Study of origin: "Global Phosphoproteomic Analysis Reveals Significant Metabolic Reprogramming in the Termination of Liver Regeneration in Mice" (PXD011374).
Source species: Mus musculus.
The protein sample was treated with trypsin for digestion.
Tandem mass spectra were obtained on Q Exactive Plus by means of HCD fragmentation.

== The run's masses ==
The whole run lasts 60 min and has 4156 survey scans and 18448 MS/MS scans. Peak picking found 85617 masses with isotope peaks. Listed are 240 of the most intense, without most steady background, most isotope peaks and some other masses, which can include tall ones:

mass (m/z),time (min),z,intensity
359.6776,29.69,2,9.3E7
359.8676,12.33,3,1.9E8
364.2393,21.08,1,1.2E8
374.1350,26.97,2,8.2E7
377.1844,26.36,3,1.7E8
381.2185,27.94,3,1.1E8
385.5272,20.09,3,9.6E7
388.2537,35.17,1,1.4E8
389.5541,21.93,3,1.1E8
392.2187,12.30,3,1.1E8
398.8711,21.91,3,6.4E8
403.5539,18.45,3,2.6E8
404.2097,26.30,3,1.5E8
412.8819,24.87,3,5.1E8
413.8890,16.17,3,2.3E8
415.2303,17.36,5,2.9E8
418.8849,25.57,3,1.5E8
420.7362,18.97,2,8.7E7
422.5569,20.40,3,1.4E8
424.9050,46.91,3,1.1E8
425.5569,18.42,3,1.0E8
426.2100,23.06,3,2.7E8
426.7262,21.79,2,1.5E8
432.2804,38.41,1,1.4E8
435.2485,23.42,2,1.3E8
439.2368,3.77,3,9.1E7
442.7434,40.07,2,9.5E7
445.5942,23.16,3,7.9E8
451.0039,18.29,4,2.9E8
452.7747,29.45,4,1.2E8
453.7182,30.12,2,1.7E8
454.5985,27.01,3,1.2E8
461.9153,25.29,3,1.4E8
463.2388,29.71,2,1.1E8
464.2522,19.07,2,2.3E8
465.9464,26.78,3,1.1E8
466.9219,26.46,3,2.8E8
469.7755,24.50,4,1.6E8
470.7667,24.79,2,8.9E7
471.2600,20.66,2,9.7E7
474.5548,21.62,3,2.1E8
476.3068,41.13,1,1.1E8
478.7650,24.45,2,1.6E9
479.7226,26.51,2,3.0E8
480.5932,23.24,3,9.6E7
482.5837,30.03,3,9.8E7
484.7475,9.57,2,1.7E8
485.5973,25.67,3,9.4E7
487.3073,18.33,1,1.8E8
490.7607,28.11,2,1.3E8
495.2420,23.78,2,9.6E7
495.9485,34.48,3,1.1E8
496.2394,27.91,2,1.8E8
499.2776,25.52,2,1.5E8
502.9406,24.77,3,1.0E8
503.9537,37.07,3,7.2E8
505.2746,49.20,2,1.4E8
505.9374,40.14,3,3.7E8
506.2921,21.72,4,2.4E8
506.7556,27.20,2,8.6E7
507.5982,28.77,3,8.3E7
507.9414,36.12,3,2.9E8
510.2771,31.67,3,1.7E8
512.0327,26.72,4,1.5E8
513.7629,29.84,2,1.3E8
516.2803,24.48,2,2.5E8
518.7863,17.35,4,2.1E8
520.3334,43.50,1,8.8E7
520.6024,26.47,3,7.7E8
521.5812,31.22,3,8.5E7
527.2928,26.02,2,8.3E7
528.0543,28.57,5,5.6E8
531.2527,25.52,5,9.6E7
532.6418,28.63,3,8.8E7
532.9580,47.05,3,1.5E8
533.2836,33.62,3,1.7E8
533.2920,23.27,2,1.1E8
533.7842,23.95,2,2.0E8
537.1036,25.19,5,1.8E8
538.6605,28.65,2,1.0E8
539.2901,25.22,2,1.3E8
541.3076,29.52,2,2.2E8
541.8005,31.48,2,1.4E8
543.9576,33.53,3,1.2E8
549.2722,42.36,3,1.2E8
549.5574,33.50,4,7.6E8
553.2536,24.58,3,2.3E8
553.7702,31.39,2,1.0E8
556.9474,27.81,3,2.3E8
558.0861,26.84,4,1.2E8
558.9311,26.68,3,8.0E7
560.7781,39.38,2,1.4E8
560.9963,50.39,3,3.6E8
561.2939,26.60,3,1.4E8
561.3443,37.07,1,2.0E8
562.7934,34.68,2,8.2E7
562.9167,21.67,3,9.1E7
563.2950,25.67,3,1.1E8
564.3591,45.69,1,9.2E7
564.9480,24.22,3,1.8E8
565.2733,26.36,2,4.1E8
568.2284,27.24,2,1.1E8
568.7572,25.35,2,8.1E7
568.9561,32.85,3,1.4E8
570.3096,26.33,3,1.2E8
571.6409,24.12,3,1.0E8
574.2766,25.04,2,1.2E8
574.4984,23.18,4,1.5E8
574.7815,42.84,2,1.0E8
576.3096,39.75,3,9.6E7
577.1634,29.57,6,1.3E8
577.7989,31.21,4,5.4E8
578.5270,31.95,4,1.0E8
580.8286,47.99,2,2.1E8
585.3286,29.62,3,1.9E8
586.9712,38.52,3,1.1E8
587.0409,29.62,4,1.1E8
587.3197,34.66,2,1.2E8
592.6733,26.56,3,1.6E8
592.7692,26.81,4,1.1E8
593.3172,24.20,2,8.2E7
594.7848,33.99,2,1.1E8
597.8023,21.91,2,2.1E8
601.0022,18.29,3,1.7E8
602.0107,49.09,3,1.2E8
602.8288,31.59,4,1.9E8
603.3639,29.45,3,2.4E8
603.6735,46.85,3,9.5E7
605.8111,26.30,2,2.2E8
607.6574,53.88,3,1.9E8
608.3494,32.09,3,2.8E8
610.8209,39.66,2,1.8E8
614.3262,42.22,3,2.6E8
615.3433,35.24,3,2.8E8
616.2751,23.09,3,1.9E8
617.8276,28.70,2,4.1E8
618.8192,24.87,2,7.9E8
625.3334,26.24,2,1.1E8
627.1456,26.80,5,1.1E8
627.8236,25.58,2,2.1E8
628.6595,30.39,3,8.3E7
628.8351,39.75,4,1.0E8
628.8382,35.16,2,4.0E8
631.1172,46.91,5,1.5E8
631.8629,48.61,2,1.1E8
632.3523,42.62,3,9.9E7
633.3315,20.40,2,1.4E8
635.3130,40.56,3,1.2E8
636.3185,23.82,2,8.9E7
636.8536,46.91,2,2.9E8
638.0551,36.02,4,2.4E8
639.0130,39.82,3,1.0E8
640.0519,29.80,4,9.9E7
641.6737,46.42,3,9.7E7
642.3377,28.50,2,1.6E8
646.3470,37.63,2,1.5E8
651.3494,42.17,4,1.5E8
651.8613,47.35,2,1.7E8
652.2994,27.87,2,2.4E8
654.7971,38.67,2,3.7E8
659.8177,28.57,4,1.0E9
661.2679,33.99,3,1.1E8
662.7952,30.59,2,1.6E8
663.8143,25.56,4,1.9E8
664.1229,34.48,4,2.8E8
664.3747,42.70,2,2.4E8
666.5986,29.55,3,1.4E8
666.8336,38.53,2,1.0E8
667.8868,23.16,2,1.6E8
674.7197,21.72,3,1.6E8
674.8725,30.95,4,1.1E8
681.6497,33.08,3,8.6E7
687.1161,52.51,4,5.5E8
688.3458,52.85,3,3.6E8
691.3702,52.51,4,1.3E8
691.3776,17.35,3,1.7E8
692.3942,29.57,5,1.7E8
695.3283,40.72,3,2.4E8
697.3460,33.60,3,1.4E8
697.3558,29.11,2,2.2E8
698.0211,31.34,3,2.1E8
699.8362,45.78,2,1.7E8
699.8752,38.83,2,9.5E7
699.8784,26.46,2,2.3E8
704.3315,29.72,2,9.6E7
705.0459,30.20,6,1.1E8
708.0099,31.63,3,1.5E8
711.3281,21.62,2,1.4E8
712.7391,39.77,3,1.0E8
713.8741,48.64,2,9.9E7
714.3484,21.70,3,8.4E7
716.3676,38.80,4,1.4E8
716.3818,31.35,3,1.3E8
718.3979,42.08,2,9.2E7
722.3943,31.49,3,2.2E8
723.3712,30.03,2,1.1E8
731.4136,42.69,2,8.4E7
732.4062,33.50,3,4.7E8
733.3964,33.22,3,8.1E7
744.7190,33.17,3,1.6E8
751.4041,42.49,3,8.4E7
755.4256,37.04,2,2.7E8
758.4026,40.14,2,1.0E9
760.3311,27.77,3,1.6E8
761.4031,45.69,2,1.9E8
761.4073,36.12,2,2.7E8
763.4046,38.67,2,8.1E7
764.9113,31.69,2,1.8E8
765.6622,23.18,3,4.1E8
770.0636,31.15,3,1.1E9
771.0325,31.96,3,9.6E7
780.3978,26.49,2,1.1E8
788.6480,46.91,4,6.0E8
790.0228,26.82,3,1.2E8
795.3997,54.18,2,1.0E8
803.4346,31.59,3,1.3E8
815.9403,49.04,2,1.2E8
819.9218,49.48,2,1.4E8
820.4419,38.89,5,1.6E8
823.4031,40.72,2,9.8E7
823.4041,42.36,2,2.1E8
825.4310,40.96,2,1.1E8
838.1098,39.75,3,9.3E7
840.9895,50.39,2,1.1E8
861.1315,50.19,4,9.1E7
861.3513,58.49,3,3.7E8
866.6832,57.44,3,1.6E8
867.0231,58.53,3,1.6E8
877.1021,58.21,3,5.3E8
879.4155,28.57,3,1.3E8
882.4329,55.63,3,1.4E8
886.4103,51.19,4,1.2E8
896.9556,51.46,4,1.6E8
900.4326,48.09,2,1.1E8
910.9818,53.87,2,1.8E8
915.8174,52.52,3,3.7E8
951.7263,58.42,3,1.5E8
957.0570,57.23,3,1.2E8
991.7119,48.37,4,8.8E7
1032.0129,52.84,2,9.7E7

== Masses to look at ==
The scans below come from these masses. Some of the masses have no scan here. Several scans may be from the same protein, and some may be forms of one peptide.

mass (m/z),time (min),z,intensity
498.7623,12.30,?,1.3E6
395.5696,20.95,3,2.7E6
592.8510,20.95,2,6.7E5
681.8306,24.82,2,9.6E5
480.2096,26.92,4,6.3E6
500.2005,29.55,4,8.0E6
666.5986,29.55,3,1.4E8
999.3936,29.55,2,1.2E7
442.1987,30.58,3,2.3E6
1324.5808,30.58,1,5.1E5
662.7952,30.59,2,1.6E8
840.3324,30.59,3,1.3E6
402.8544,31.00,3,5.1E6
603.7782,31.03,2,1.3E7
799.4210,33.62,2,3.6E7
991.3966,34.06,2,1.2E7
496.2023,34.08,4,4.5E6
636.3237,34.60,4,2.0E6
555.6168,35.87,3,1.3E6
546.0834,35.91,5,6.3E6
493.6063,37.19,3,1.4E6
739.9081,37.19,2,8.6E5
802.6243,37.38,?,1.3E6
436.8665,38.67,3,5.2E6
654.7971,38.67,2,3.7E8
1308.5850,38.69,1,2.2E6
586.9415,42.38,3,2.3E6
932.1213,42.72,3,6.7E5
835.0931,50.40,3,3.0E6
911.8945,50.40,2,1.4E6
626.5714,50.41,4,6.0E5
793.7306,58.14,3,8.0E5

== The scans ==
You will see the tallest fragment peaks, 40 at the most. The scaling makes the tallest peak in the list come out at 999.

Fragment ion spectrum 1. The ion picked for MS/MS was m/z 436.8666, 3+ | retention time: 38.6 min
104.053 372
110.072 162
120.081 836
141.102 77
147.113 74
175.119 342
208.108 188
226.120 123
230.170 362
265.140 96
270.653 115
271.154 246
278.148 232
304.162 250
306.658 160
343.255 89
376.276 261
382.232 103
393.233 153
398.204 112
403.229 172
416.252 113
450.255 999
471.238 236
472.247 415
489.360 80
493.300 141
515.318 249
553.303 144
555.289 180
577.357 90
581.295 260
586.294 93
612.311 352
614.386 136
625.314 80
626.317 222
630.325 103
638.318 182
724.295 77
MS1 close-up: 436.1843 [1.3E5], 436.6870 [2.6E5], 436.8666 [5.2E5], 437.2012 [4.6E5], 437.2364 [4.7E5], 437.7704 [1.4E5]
Plausible peptides:
#1 [TMT6plex]-YGMGTS[Phospho]VER: 0.95
Fragment assignments:
175.119 y1
304.162 y2
403.229 y3
393.233 b1
450.255 b2
581.295 b3
638.318 b4
472.247 y4-H3PO4
630.325 y6-H3PO4
553.303 a3
104.053 imm. M
230.170 intact tag

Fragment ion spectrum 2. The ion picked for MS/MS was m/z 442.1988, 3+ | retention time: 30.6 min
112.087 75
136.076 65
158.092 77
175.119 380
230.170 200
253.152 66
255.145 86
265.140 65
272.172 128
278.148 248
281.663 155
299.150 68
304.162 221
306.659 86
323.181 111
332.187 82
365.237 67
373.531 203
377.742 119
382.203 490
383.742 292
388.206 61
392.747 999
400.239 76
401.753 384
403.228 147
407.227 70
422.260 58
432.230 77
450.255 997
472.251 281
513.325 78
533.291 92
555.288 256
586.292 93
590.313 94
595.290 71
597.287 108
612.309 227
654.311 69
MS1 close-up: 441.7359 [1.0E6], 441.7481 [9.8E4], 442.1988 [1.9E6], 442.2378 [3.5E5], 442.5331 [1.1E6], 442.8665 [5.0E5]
Compared with scan 1, the neutral mass is about 16.00 Da heavier. Shared peaks include scan 1's b2, y1, y2 and y3. Shifted by that mass: scan 1's b3 to 597.287, b4 to 654.311.
Plausible peptides:
#1 [TMT6plex]-YGM[Oxidation]GTS[Phospho]VER: 0.95
Fragment assignments:
175.119 y1
304.162 y2
403.228 y3
450.255 b2
597.287 b3
654.311 b4
158.092 y1-NH3
472.251 y4-H3PO4
533.291 b3-CH4SO
590.313 b4-CH4SO
365.237 a1
422.260 a2
112.087 imm. R-NH3
136.076 imm. Y
230.170 intact tag

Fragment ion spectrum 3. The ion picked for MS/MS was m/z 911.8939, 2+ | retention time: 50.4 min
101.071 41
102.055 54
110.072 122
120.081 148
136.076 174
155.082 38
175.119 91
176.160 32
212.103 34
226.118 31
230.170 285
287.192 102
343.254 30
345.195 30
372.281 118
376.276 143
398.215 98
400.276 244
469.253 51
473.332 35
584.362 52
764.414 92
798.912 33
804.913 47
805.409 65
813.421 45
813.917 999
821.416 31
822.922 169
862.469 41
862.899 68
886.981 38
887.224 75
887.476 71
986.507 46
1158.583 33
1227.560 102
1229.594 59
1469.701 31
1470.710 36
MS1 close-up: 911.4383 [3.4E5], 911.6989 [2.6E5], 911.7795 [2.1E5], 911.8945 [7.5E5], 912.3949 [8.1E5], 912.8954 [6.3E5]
Plausible peptides:
#1 [TMT6plex]-GLPSPYNMS[Phospho]APGS[Phospho]R: 0.80
Fragment assignments:
175.119 y1
287.192 b1
400.276 b2
584.362 b4
398.215 y4-H3PO4
469.253 y5-H3PO4
1158.583 b9-H3PO4
372.281 a2
862.899 precursor-H3PO4++
226.118 internal APG
136.076 imm. Y
230.170 intact tag

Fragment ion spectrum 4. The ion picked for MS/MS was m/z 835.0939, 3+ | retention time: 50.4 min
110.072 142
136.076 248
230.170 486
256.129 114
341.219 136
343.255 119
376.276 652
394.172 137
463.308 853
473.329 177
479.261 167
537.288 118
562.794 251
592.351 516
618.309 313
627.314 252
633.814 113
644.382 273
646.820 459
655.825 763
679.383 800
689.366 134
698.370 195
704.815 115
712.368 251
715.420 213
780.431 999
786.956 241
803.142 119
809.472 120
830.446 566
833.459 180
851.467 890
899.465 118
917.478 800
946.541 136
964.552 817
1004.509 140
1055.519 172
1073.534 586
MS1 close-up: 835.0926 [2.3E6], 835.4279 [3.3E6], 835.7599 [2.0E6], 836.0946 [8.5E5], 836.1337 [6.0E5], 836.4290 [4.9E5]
Plausible peptides:
#1 [TMT6plex]-LTAEADSSS[Phospho]PTGILATSESK[TMT6plex]: 0.90
#2 [TMT6plex]-LTAEADSSSPT[Phospho]GILATSESK[TMT6plex]: 0.05
Same sequence; the site is what is uncertain.
Fragment assignments, taking the likeliest candidate:
376.276 y1
463.308 y2
592.351 y3
679.383 y4
780.431 y5
851.467 y6
964.552 y7
343.255 b1
644.382 b4
715.420 b5
830.446 b6
917.478 b7
1004.509 b8
833.459 y6-H2O
946.541 y7-H2O
899.465 b7-H2O
1073.534 b9-H3PO4
256.129 internal PTG
230.170 intact tag

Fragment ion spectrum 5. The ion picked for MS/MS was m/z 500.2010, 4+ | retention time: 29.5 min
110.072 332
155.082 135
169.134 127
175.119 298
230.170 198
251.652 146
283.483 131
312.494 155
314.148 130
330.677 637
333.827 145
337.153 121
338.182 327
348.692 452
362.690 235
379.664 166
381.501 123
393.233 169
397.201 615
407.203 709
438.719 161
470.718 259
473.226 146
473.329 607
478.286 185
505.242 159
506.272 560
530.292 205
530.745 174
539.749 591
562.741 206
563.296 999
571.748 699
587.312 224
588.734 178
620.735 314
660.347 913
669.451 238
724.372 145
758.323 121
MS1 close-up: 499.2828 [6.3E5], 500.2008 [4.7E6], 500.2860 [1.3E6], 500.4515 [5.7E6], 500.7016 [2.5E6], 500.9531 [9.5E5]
Plausible peptides:
#1 [TMT6plex]-YHGHS[Phospho]M[Oxidation]SDPGVS[Phospho]YR: 0.98
Fragment assignments:
175.119 y1
338.182 y2
758.323 y6
379.664 y6++
393.233 b1
530.292 b2
587.312 b3
724.372 b4
362.690 b4++
620.735 b8++
407.203 y3-H3PO4
506.272 y4-H3PO4
563.296 y5-H3PO4
660.347 y6-H3PO4
330.677 y6-H3PO4++
397.201 b5-H3PO4++
470.718 b6-H3PO4++
571.748 b8-H3PO4++
155.082 internal PG
110.072 imm. H
230.170 intact tag

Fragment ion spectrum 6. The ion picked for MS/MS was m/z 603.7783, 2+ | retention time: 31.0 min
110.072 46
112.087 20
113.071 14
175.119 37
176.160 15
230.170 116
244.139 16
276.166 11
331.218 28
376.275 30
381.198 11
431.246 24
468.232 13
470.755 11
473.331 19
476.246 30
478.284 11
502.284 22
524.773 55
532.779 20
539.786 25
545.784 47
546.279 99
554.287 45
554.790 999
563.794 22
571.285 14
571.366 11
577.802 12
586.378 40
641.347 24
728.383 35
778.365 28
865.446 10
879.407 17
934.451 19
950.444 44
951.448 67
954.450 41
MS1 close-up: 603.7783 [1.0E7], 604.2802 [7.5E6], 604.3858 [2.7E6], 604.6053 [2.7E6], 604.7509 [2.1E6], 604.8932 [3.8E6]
Plausible peptides:
#1 [TMT6plex]-TFYSHS[Phospho]R: 0.99
Fragment assignments:
175.119 y1
331.218 b1
478.284 b2
641.347 b3
728.383 b4
865.446 b5
244.139 y2-H3PO4
381.198 y3-H3PO4
468.232 y4-H3PO4
778.365 y6-H3PO4
934.451 b6-H3PO4
554.790 precursor-H3PO4++
110.072 imm. H
112.087 imm. R-NH3
230.170 intact tag

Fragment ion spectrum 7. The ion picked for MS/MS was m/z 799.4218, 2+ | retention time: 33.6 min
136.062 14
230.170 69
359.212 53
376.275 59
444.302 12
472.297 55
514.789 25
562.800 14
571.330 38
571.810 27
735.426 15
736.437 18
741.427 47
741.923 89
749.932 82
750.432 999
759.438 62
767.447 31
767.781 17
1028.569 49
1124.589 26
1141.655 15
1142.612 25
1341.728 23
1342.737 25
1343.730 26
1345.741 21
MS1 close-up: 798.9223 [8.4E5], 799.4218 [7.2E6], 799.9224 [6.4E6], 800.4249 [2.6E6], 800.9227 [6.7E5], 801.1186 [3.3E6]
Plausible peptides:
#1 [TMT6plex]-ELPS[Phospho]AGSRDK[TMT6plex]: 0.45
#2 [TMT6plex]-ELPSAGS[Phospho]RDK[TMT6plex]: 0.40
Same sequence; the site is what is uncertain.
Fragment assignments, taking the likeliest candidate:
376.275 y1
359.212 b1
472.297 b2
1028.569 y8-H3PO4
514.789 y8-H3PO4++
1141.655 y9-H3PO4
571.330 y9-H3PO4++
1124.589 b9-H3PO4
562.800 b9-H3PO4++
444.302 a2
750.432 precursor-H3PO4++
230.170 intact tag

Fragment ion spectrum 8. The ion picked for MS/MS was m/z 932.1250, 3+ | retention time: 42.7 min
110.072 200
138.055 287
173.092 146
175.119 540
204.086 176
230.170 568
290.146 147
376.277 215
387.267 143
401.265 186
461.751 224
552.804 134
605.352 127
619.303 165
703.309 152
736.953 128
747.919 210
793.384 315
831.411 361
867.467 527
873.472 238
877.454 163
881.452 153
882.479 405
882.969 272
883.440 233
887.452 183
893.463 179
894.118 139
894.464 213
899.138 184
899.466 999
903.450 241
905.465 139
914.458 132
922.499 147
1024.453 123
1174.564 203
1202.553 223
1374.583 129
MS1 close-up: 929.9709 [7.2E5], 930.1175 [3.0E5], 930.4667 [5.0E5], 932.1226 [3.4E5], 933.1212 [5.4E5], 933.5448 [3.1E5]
Plausible peptides:
#1 [TMT6plex]-DK[TMT6plex]VPS[Phospho]AGGGIGDGGQEPTTGNWR: 0.90
Fragment assignments:
175.119 y1
831.411 y7
1202.553 y11
401.265 b3++
605.352 b9-H3PO4++
747.919 b12-H3PO4++
899.466 precursor-H3PO4+++
230.170 intact tag

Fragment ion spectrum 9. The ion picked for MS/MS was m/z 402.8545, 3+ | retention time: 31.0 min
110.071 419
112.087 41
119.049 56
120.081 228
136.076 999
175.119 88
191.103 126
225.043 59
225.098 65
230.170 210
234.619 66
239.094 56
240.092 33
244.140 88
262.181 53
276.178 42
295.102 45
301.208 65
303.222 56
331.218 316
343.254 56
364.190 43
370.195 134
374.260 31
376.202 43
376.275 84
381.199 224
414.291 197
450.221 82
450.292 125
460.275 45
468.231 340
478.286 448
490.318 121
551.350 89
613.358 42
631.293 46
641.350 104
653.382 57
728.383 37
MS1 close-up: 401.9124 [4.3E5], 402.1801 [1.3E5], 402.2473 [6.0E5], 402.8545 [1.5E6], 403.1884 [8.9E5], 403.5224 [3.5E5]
Same neutral mass as scan 6, in a different charge state and at about the same time. The peaks in common include scan 6's b1, b2, b3, b4 and y1.
Plausible peptides:
#1 [TMT6plex]-TFYSHS[Phospho]R: 0.98
Fragment assignments:
175.119 y1
240.092 y3++
331.218 b1
478.286 b2
641.350 b3
728.383 b4
244.140 y2-H3PO4
381.199 y3-H3PO4
191.103 y3-H3PO4++
468.231 y4-H3PO4
234.619 y4-H3PO4++
631.293 y5-H3PO4
460.275 b2-H2O
303.222 a1
450.292 a2
613.358 a3
370.195 precursor-H3PO4+++
225.098 internal SH
110.071 imm. H
112.087 imm. R-NH3
120.081 imm. F
136.076 imm. Y
230.170 intact tag

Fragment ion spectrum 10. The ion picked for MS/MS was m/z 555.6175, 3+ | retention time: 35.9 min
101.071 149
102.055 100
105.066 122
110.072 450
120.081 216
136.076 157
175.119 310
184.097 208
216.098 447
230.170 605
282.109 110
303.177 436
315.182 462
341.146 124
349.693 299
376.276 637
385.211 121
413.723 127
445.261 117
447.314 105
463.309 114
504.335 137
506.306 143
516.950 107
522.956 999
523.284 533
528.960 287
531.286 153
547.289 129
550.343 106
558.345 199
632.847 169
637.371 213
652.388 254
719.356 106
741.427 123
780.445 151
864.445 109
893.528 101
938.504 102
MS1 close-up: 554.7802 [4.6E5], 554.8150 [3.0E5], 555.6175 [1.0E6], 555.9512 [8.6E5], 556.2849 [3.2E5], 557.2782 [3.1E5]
Plausible peptides:
#1 [TMT6plex]-RQDS[Phospho]AGPILDGAR: 0.99
Fragment assignments:
175.119 y1
303.177 y3
531.286 y5
741.427 y7
315.182 b3++
938.504 y10-H3PO4
349.693 b4-H3PO4++
385.211 b5-H3PO4++
413.723 b6-H3PO4++
632.847 b10-H3PO4++
522.956 precursor-H3PO4+++
101.071 imm. Q
230.170 intact tag

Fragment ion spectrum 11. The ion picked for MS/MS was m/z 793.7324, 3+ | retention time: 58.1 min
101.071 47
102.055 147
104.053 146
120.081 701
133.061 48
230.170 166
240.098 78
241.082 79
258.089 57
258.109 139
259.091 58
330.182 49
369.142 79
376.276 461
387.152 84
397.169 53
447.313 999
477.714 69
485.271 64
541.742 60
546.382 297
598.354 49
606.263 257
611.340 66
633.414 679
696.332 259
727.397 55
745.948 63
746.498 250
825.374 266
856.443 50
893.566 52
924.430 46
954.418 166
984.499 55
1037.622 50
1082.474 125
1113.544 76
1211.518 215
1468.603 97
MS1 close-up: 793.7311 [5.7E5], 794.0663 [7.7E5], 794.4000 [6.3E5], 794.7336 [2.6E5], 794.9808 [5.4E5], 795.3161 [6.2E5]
Plausible peptides:
#1 [TMT6plex]-S[Phospho]WIEEQEMGSFLSVAK[TMT6plex]: 0.99
Fragment assignments:
376.276 y1
447.313 y2
546.382 y3
633.414 y4
746.498 y5
893.566 y6
1037.622 y8
397.169 b1
696.332 b3
825.374 b4
954.418 b5
1082.474 b6
1211.518 b7
485.271 b2-H3PO4
598.354 b3-H3PO4
727.397 b4-H3PO4
856.443 b5-H3PO4
984.499 b6-H3PO4
1113.544 b7-H3PO4
1468.603 b10-H2O
240.098 internal EQ-H2O
241.082 internal EE-H2O
258.109 internal EQ
259.091 internal EE
369.142 internal EEQ-H2O
387.152 internal EEQ
101.071 imm. Q
102.055 imm. E
104.053 imm. M
120.081 imm. F
230.170 intact tag

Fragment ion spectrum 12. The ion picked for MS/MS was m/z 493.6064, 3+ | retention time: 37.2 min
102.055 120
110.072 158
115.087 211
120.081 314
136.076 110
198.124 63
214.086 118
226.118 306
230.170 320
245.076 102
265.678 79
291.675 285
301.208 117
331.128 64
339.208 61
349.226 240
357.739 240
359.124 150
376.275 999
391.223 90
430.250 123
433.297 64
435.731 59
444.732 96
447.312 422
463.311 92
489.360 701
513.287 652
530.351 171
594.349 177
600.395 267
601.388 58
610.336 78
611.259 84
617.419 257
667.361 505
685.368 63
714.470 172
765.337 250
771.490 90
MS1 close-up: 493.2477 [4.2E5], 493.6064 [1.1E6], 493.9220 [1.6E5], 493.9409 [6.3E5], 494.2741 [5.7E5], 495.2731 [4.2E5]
Plausible peptides:
#1 [TMT6plex]-AET[Phospho]PGPQIK[TMT6plex]: 0.99
Fragment assignments:
376.275 y1
489.360 y2
617.419 y3
714.470 y4
357.739 y4++
771.490 y5
301.208 b1
430.250 b2
611.259 b3
765.337 b5
600.395 y3-NH3
349.226 y4-NH3++
513.287 b3-H3PO4
610.336 b4-H3PO4
667.361 b5-H3PO4
198.124 internal PQ-CO
226.118 internal PQ
102.055 imm. E
230.170 intact tag

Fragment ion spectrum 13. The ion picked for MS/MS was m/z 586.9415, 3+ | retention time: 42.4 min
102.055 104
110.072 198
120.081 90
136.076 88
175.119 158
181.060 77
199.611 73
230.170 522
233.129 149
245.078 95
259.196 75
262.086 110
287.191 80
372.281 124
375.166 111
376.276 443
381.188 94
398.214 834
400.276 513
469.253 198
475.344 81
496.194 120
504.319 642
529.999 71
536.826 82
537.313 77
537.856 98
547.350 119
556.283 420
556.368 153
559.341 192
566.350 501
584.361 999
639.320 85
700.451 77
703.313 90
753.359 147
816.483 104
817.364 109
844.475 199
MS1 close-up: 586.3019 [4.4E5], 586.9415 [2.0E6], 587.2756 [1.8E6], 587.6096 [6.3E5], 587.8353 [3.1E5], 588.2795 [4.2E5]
Plausible peptides:
#1 [TMT6plex]-GLPSPYNM[Oxidation]SAPGS[Phospho]R: 0.99
Fragment assignments:
175.119 y1
496.194 y4
287.191 b1
400.276 b2
584.361 b4
844.475 b6
398.214 y4-H3PO4
199.611 y4-H3PO4++
469.253 y5-H3PO4
556.283 y6-H3PO4
703.313 y7-H3PO4
817.364 y8-H3PO4
566.350 b4-H2O
259.196 a1
372.281 a2
556.368 a4
816.483 a6
262.086 internal NM[Oxidation]
375.166 internal PYN
136.076 imm. Y
230.170 intact tag

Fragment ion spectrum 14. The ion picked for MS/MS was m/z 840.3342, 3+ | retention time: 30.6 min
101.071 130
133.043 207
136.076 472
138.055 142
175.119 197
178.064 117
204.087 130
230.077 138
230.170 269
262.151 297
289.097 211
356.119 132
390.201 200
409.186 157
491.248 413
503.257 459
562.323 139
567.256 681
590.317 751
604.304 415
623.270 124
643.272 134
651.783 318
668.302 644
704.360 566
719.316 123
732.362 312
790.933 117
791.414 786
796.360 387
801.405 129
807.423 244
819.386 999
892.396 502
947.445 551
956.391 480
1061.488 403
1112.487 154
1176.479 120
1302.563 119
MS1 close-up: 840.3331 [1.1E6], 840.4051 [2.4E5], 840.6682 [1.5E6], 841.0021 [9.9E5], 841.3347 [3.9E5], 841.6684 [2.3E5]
Plausible peptides:
#1 [TMT6plex]-C[Carbamidomethyl]TVNDQNS[Phospho]DGYC[Carbamidomethyl]QTGTM[Oxidation]SR: 0.99
Fragment assignments:
175.119 y1
262.151 y2
409.186 y3
567.256 y5
668.302 y6
796.360 y7
956.391 y8
1176.479 y10
390.201 b1
491.248 b2
590.317 b3
704.360 b4
819.386 b5
947.445 b6
1061.488 b7
503.257 y5-CH4SO
604.304 y6-CH4SO
732.362 y7-CH4SO
892.396 y8-CH4SO
1302.563 b10-H3PO4
562.323 a3
230.077 internal ND
289.097 internal C[Carbamidomethyl]Q
101.071 imm. Q
133.043 imm. C(cam)
136.076 imm. Y
230.170 intact tag

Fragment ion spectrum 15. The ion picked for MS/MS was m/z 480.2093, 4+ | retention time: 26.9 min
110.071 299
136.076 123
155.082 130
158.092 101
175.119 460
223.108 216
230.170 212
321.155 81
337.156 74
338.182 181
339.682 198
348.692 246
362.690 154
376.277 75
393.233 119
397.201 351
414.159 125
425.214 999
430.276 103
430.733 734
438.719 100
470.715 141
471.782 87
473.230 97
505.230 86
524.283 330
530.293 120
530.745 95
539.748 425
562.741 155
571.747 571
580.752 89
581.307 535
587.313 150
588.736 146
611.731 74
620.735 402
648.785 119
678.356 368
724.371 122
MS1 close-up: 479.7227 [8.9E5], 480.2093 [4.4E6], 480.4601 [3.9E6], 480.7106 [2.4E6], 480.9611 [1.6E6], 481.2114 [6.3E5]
Relative to scan 5, this peptide measures about 79.97 Da lighter. The peaks in common include scan 5's b1, b2, b3, b4, b4++, b8++, y1 and y2. Moved by the same mass, divided by the ion's charge: scan 5's y6 to 678.356, y6++ to 339.682.
Plausible peptides:
#1 [TMT6plex]-YHGHS[Phospho]M[Oxidation]SDPGVSYR: 0.70
#2 [TMT6plex]-YHGHSM[Oxidation]S[Phospho]DPGVSYR: 0.25
Same sequence; the site is what is uncertain.
Fragment assignments, taking the likeliest candidate:
175.119 y1
338.182 y2
425.214 y3
524.283 y4
581.307 y5
678.356 y6
339.682 y6++
393.233 b1
530.293 b2
587.313 b3
724.371 b4
362.690 b4++
620.735 b8++
414.159 b8+++
158.092 y1-NH3
321.155 y2-NH3
470.715 b6-H3PO4++
571.747 b8-H3PO4++
611.731 b8-H2O++
648.785 b10-H3PO4++
155.082 internal PG
110.071 imm. H
136.076 imm. Y
230.170 intact tag

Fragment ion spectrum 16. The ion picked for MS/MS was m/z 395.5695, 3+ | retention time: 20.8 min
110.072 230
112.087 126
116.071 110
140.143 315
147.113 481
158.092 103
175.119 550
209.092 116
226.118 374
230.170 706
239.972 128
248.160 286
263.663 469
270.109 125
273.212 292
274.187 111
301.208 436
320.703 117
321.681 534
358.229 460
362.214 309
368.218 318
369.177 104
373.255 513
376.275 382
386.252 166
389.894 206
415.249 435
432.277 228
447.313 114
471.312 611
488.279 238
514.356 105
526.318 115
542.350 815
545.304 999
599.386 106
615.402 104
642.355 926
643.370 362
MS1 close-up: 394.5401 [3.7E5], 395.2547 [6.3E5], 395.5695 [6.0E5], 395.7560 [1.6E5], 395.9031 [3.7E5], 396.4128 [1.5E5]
Plausible peptides:
#1 ANK[TMT6plex]PGDVVR: 0.99
Fragment assignments:
175.119 y1
274.187 y2
373.255 y3
488.279 y4
545.304 y5
642.355 y6
321.681 y6++
320.703 b4++
526.318 b3-NH3
263.663 b3-NH3++
158.092 a2
389.894 precursor-NH3+++
270.109 internal PGD
369.177 internal PGDV
112.087 imm. R-NH3
230.170 intact tag

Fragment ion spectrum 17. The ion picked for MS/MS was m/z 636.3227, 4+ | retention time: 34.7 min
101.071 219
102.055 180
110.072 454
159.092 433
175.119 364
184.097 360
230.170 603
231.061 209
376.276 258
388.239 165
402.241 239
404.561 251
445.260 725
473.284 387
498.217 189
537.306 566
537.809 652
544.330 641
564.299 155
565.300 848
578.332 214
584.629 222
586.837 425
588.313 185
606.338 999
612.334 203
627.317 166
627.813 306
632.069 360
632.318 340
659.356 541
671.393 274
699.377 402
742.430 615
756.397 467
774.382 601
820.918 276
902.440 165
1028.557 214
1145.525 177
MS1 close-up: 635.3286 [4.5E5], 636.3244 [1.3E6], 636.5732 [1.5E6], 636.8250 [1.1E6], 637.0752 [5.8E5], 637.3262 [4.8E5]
Plausible peptides:
#1 [TMT6plex]-SAGVDDQENWHEGK[TMT6plex]ENIR: 0.98
Fragment assignments:
175.119 y1
402.241 y3
473.284 y6++
537.809 y7++
606.338 y8++
404.561 y8+++
699.377 y9++
756.397 y10++
820.918 y11++
388.239 b2
445.260 b3
544.330 b4
659.356 b5
774.382 b6
902.440 b7
1145.525 b9
632.069 precursor-NH3++++
231.061 internal DD
101.071 imm. Q
102.055 imm. E
110.072 imm. H
159.092 imm. W
230.170 intact tag
632.318 precursor-NH3++++ isotope

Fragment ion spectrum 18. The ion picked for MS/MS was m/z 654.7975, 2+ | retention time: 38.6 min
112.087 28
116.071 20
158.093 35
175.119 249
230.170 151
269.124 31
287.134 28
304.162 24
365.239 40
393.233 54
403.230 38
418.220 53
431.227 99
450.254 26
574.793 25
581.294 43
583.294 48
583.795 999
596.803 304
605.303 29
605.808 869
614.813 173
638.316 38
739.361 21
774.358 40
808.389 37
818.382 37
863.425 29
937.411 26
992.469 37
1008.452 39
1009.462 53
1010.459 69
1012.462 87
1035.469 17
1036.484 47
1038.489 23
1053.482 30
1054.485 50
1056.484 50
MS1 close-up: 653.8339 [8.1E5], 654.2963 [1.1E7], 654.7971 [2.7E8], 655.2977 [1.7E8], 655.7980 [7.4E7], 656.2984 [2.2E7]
The same neutral mass as scan 1, at another charge and at about the same time. Recurring here: scan 1's b1, b2, b3, b4, y1, y2 and y3.
Plausible peptides:
#1 [TMT6plex]-YGMGTS[Phospho]VER: 0.95
#2 [TMT6plex]-YGMGT[Phospho]SVER: 0.05
Same sequence; the site is what is uncertain.
Fragment assignments, taking the likeliest candidate:
175.119 y1
304.162 y2
403.230 y3
393.233 b1
450.254 b2
581.294 b3
638.316 b4
739.361 b5
158.093 y1-NH3
287.134 y2-NH3
818.382 y8-H3PO4
808.389 b6-H3PO4
365.239 a1
605.808 precursor-H3PO4++
112.087 imm. R-NH3
230.170 intact tag

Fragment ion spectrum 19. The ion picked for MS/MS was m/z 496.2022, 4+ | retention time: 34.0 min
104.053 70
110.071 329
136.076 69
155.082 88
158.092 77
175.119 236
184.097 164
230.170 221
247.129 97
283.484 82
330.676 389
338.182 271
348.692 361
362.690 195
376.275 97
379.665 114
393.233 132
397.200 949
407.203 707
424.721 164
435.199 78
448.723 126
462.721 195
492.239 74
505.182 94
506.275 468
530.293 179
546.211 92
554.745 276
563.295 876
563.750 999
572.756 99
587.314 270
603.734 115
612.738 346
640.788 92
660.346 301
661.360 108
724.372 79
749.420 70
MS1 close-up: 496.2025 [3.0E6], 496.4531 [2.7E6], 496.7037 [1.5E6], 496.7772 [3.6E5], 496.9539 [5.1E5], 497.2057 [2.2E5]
Relative to scan 5, the neutral mass is about 16.00 Da lighter. Recurring here: that scan's b1, b2, b3, b4, b4++, y1, y2 and y6++. Moved by the same mass, divided by the ion's charge: scan 5's b8++ to 612.738.
Plausible peptides:
#1 [TMT6plex]-YHGHS[Phospho]MSDPGVS[Phospho]YR: 0.98
Fragment assignments:
175.119 y1
338.182 y2
505.182 y3
379.665 y6++
546.211 y9++
393.233 b1
530.293 b2
587.314 b3
724.372 b4
362.690 b4++
612.738 b8++
158.092 y1-NH3
407.203 y3-H3PO4
506.275 y4-H3PO4
563.295 y5-H3PO4
660.346 y6-H3PO4
330.676 y6-H3PO4++
397.200 b5-H3PO4++
462.721 b6-H3PO4++
563.750 b8-H3PO4++
603.734 b8-H2O++
640.788 b10-H3PO4++
155.082 internal PG
104.053 imm. M
110.071 imm. H
136.076 imm. Y
230.170 intact tag

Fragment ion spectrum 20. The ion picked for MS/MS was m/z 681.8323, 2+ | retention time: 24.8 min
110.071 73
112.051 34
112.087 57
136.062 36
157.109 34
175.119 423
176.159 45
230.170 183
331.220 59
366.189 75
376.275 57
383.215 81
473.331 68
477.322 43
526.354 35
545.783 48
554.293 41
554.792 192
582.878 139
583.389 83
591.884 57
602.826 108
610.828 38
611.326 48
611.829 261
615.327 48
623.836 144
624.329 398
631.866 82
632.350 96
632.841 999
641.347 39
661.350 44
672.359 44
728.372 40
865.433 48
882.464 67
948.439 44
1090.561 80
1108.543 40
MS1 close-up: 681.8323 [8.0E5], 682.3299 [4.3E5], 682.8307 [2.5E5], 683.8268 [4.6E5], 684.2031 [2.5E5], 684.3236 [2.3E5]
Relative to scan 6, this peptide measures about 156.11 Da heavier. Shared peaks include that scan's b1, b3, b4, b5 and y1.
Plausible peptides:
#1 [TMT6plex]-TFYSHS[Phospho]RR: 0.65
Fragment assignments:
175.119 y1
331.220 b1
641.347 b3
728.372 b4
865.433 b5
157.109 y1-H2O
624.329 y5-H3PO4
1090.561 b7-H3PO4
545.783 b7-H3PO4++
632.841 precursor-H3PO4++
110.071 imm. H
112.087 imm. R-NH3
230.170 intact tag

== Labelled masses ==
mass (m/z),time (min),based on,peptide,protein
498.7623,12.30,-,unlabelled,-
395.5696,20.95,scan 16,ANK[TMT6plex]PGDVVR,Lap3
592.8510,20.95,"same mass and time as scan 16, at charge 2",ANK[TMT6plex]PGDVVR,Lap3
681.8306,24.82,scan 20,[TMT6plex]-TFYSHS[Phospho]RR (uncertain),"Dsp, if the peptide is right"
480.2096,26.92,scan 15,[TMT6plex]-YHGHS[Phospho]M[Oxidation]SDPGVSYR (site uncertain),Pdha1
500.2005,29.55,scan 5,[TMT6plex]-YHGHS[Phospho]M[Oxidation]SDPGVS[Phospho]YR,Pdha1
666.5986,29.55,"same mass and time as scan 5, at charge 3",[TMT6plex]-YHGHS[Phospho]M[Oxidation]SDPGVS[Phospho]YR,Pdha1
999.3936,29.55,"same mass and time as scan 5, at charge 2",[TMT6plex]-YHGHS[Phospho]M[Oxidation]SDPGVS[Phospho]YR,Pdha1
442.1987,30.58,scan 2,[TMT6plex]-YGM[Oxidation]GTS[Phospho]VER,Pdha1
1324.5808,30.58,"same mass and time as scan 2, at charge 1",[TMT6plex]-YGM[Oxidation]GTS[Phospho]VER,Pdha1
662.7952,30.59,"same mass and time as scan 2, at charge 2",[TMT6plex]-YGM[Oxidation]GTS[Phospho]VER,Pdha1
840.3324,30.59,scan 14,[TMT6plex]-C[Carbamidomethyl]TVNDQNS[Phospho]DGYC[Carbamidomethyl]QTGTM[Oxidation]SR,Dsp
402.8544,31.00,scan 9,[TMT6plex]-TFYSHS[Phospho]R,Dsp
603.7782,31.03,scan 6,[TMT6plex]-TFYSHS[Phospho]R,Dsp
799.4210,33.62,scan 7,[TMT6plex]-ELPS[Phospho]AGSRDK[TMT6plex] (site uncertain),Dnm1l (or a close relative)
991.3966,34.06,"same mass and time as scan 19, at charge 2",[TMT6plex]-YHGHS[Phospho]MSDPGVS[Phospho]YR,Pdha1
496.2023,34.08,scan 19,[TMT6plex]-YHGHS[Phospho]MSDPGVS[Phospho]YR,Pdha1
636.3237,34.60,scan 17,[TMT6plex]-SAGVDDQENWHEGK[TMT6plex]ENIR,Lap3
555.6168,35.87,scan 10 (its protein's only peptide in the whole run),[TMT6plex]-RQDS[Phospho]AGPILDGAR,Cgnl1 (rests on one peptide)
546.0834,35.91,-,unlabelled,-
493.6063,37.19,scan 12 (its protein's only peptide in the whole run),[TMT6plex]-AET[Phospho]PGPQIK[TMT6plex],Nudc (rests on one peptide)
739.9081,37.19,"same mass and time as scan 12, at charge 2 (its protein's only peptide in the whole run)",[TMT6plex]-AET[Phospho]PGPQIK[TMT6plex],Nudc (rests on one peptide)
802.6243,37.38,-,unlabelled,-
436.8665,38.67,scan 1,[TMT6plex]-YGMGTS[Phospho]VER,Pdha1
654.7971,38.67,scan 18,[TMT6plex]-YGMGTS[Phospho]VER (site uncertain),Pdha1
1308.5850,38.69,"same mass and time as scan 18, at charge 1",[TMT6plex]-YGMGTS[Phospho]VER (site uncertain),Pdha1
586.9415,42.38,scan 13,[TMT6plex]-GLPSPYNM[Oxidation]SAPGS[Phospho]R,Dsp
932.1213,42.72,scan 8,[TMT6plex]-DK[TMT6plex]VPS[Phospho]AGGGIGDGGQEPTTGNWR,Dnm1l (or a close relative)
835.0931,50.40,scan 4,[TMT6plex]-LTAEADSSS[Phospho]PTGILATSESK[TMT6plex] (site uncertain),Shtn1
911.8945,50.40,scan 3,[TMT6plex]-GLPSPYNMS[Phospho]APGS[Phospho]R (uncertain),"Dsp, if the peptide is right"
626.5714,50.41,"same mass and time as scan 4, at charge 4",[TMT6plex]-LTAEADSSS[Phospho]PTGILATSESK[TMT6plex] (site uncertain),Shtn1
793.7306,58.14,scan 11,[TMT6plex]-S[Phospho]WIEEQEMGSFLSVAK[TMT6plex],Lap3

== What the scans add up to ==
- Scans 1, 2, 5, 15, 18 and 19: 2 peptides of Pyruvate dehydrogenase E1 component subunit alpha, somatic form, mitochondrial (Pdha1, P35486). These scans cover residues 227-235 and 289-302 of its 390 residues.
- Scans 6, 9, 13 and 14: 3 peptides of Desmoplakin (Dsp, E9Q557). These scans cover residues 50-56, 58-76 and 2824-2837 of its 2883 residues. Scans 3 and 20 may belong here too.
- Scans 7 and 8: 2 peptides of Isoform 3 of Dynamin-1-like protein (Dnm1l, Q8K1M6-3). These scans cover residues 523-553 of its 699 residues. Each could also come from a close relative.
- Scans 11, 16 and 17: 3 peptides of Cytosol aminopeptidase (Lap3, Q9CPY7). These scans cover residues 105-122, 238-253 and 343-351 of its 519 residues.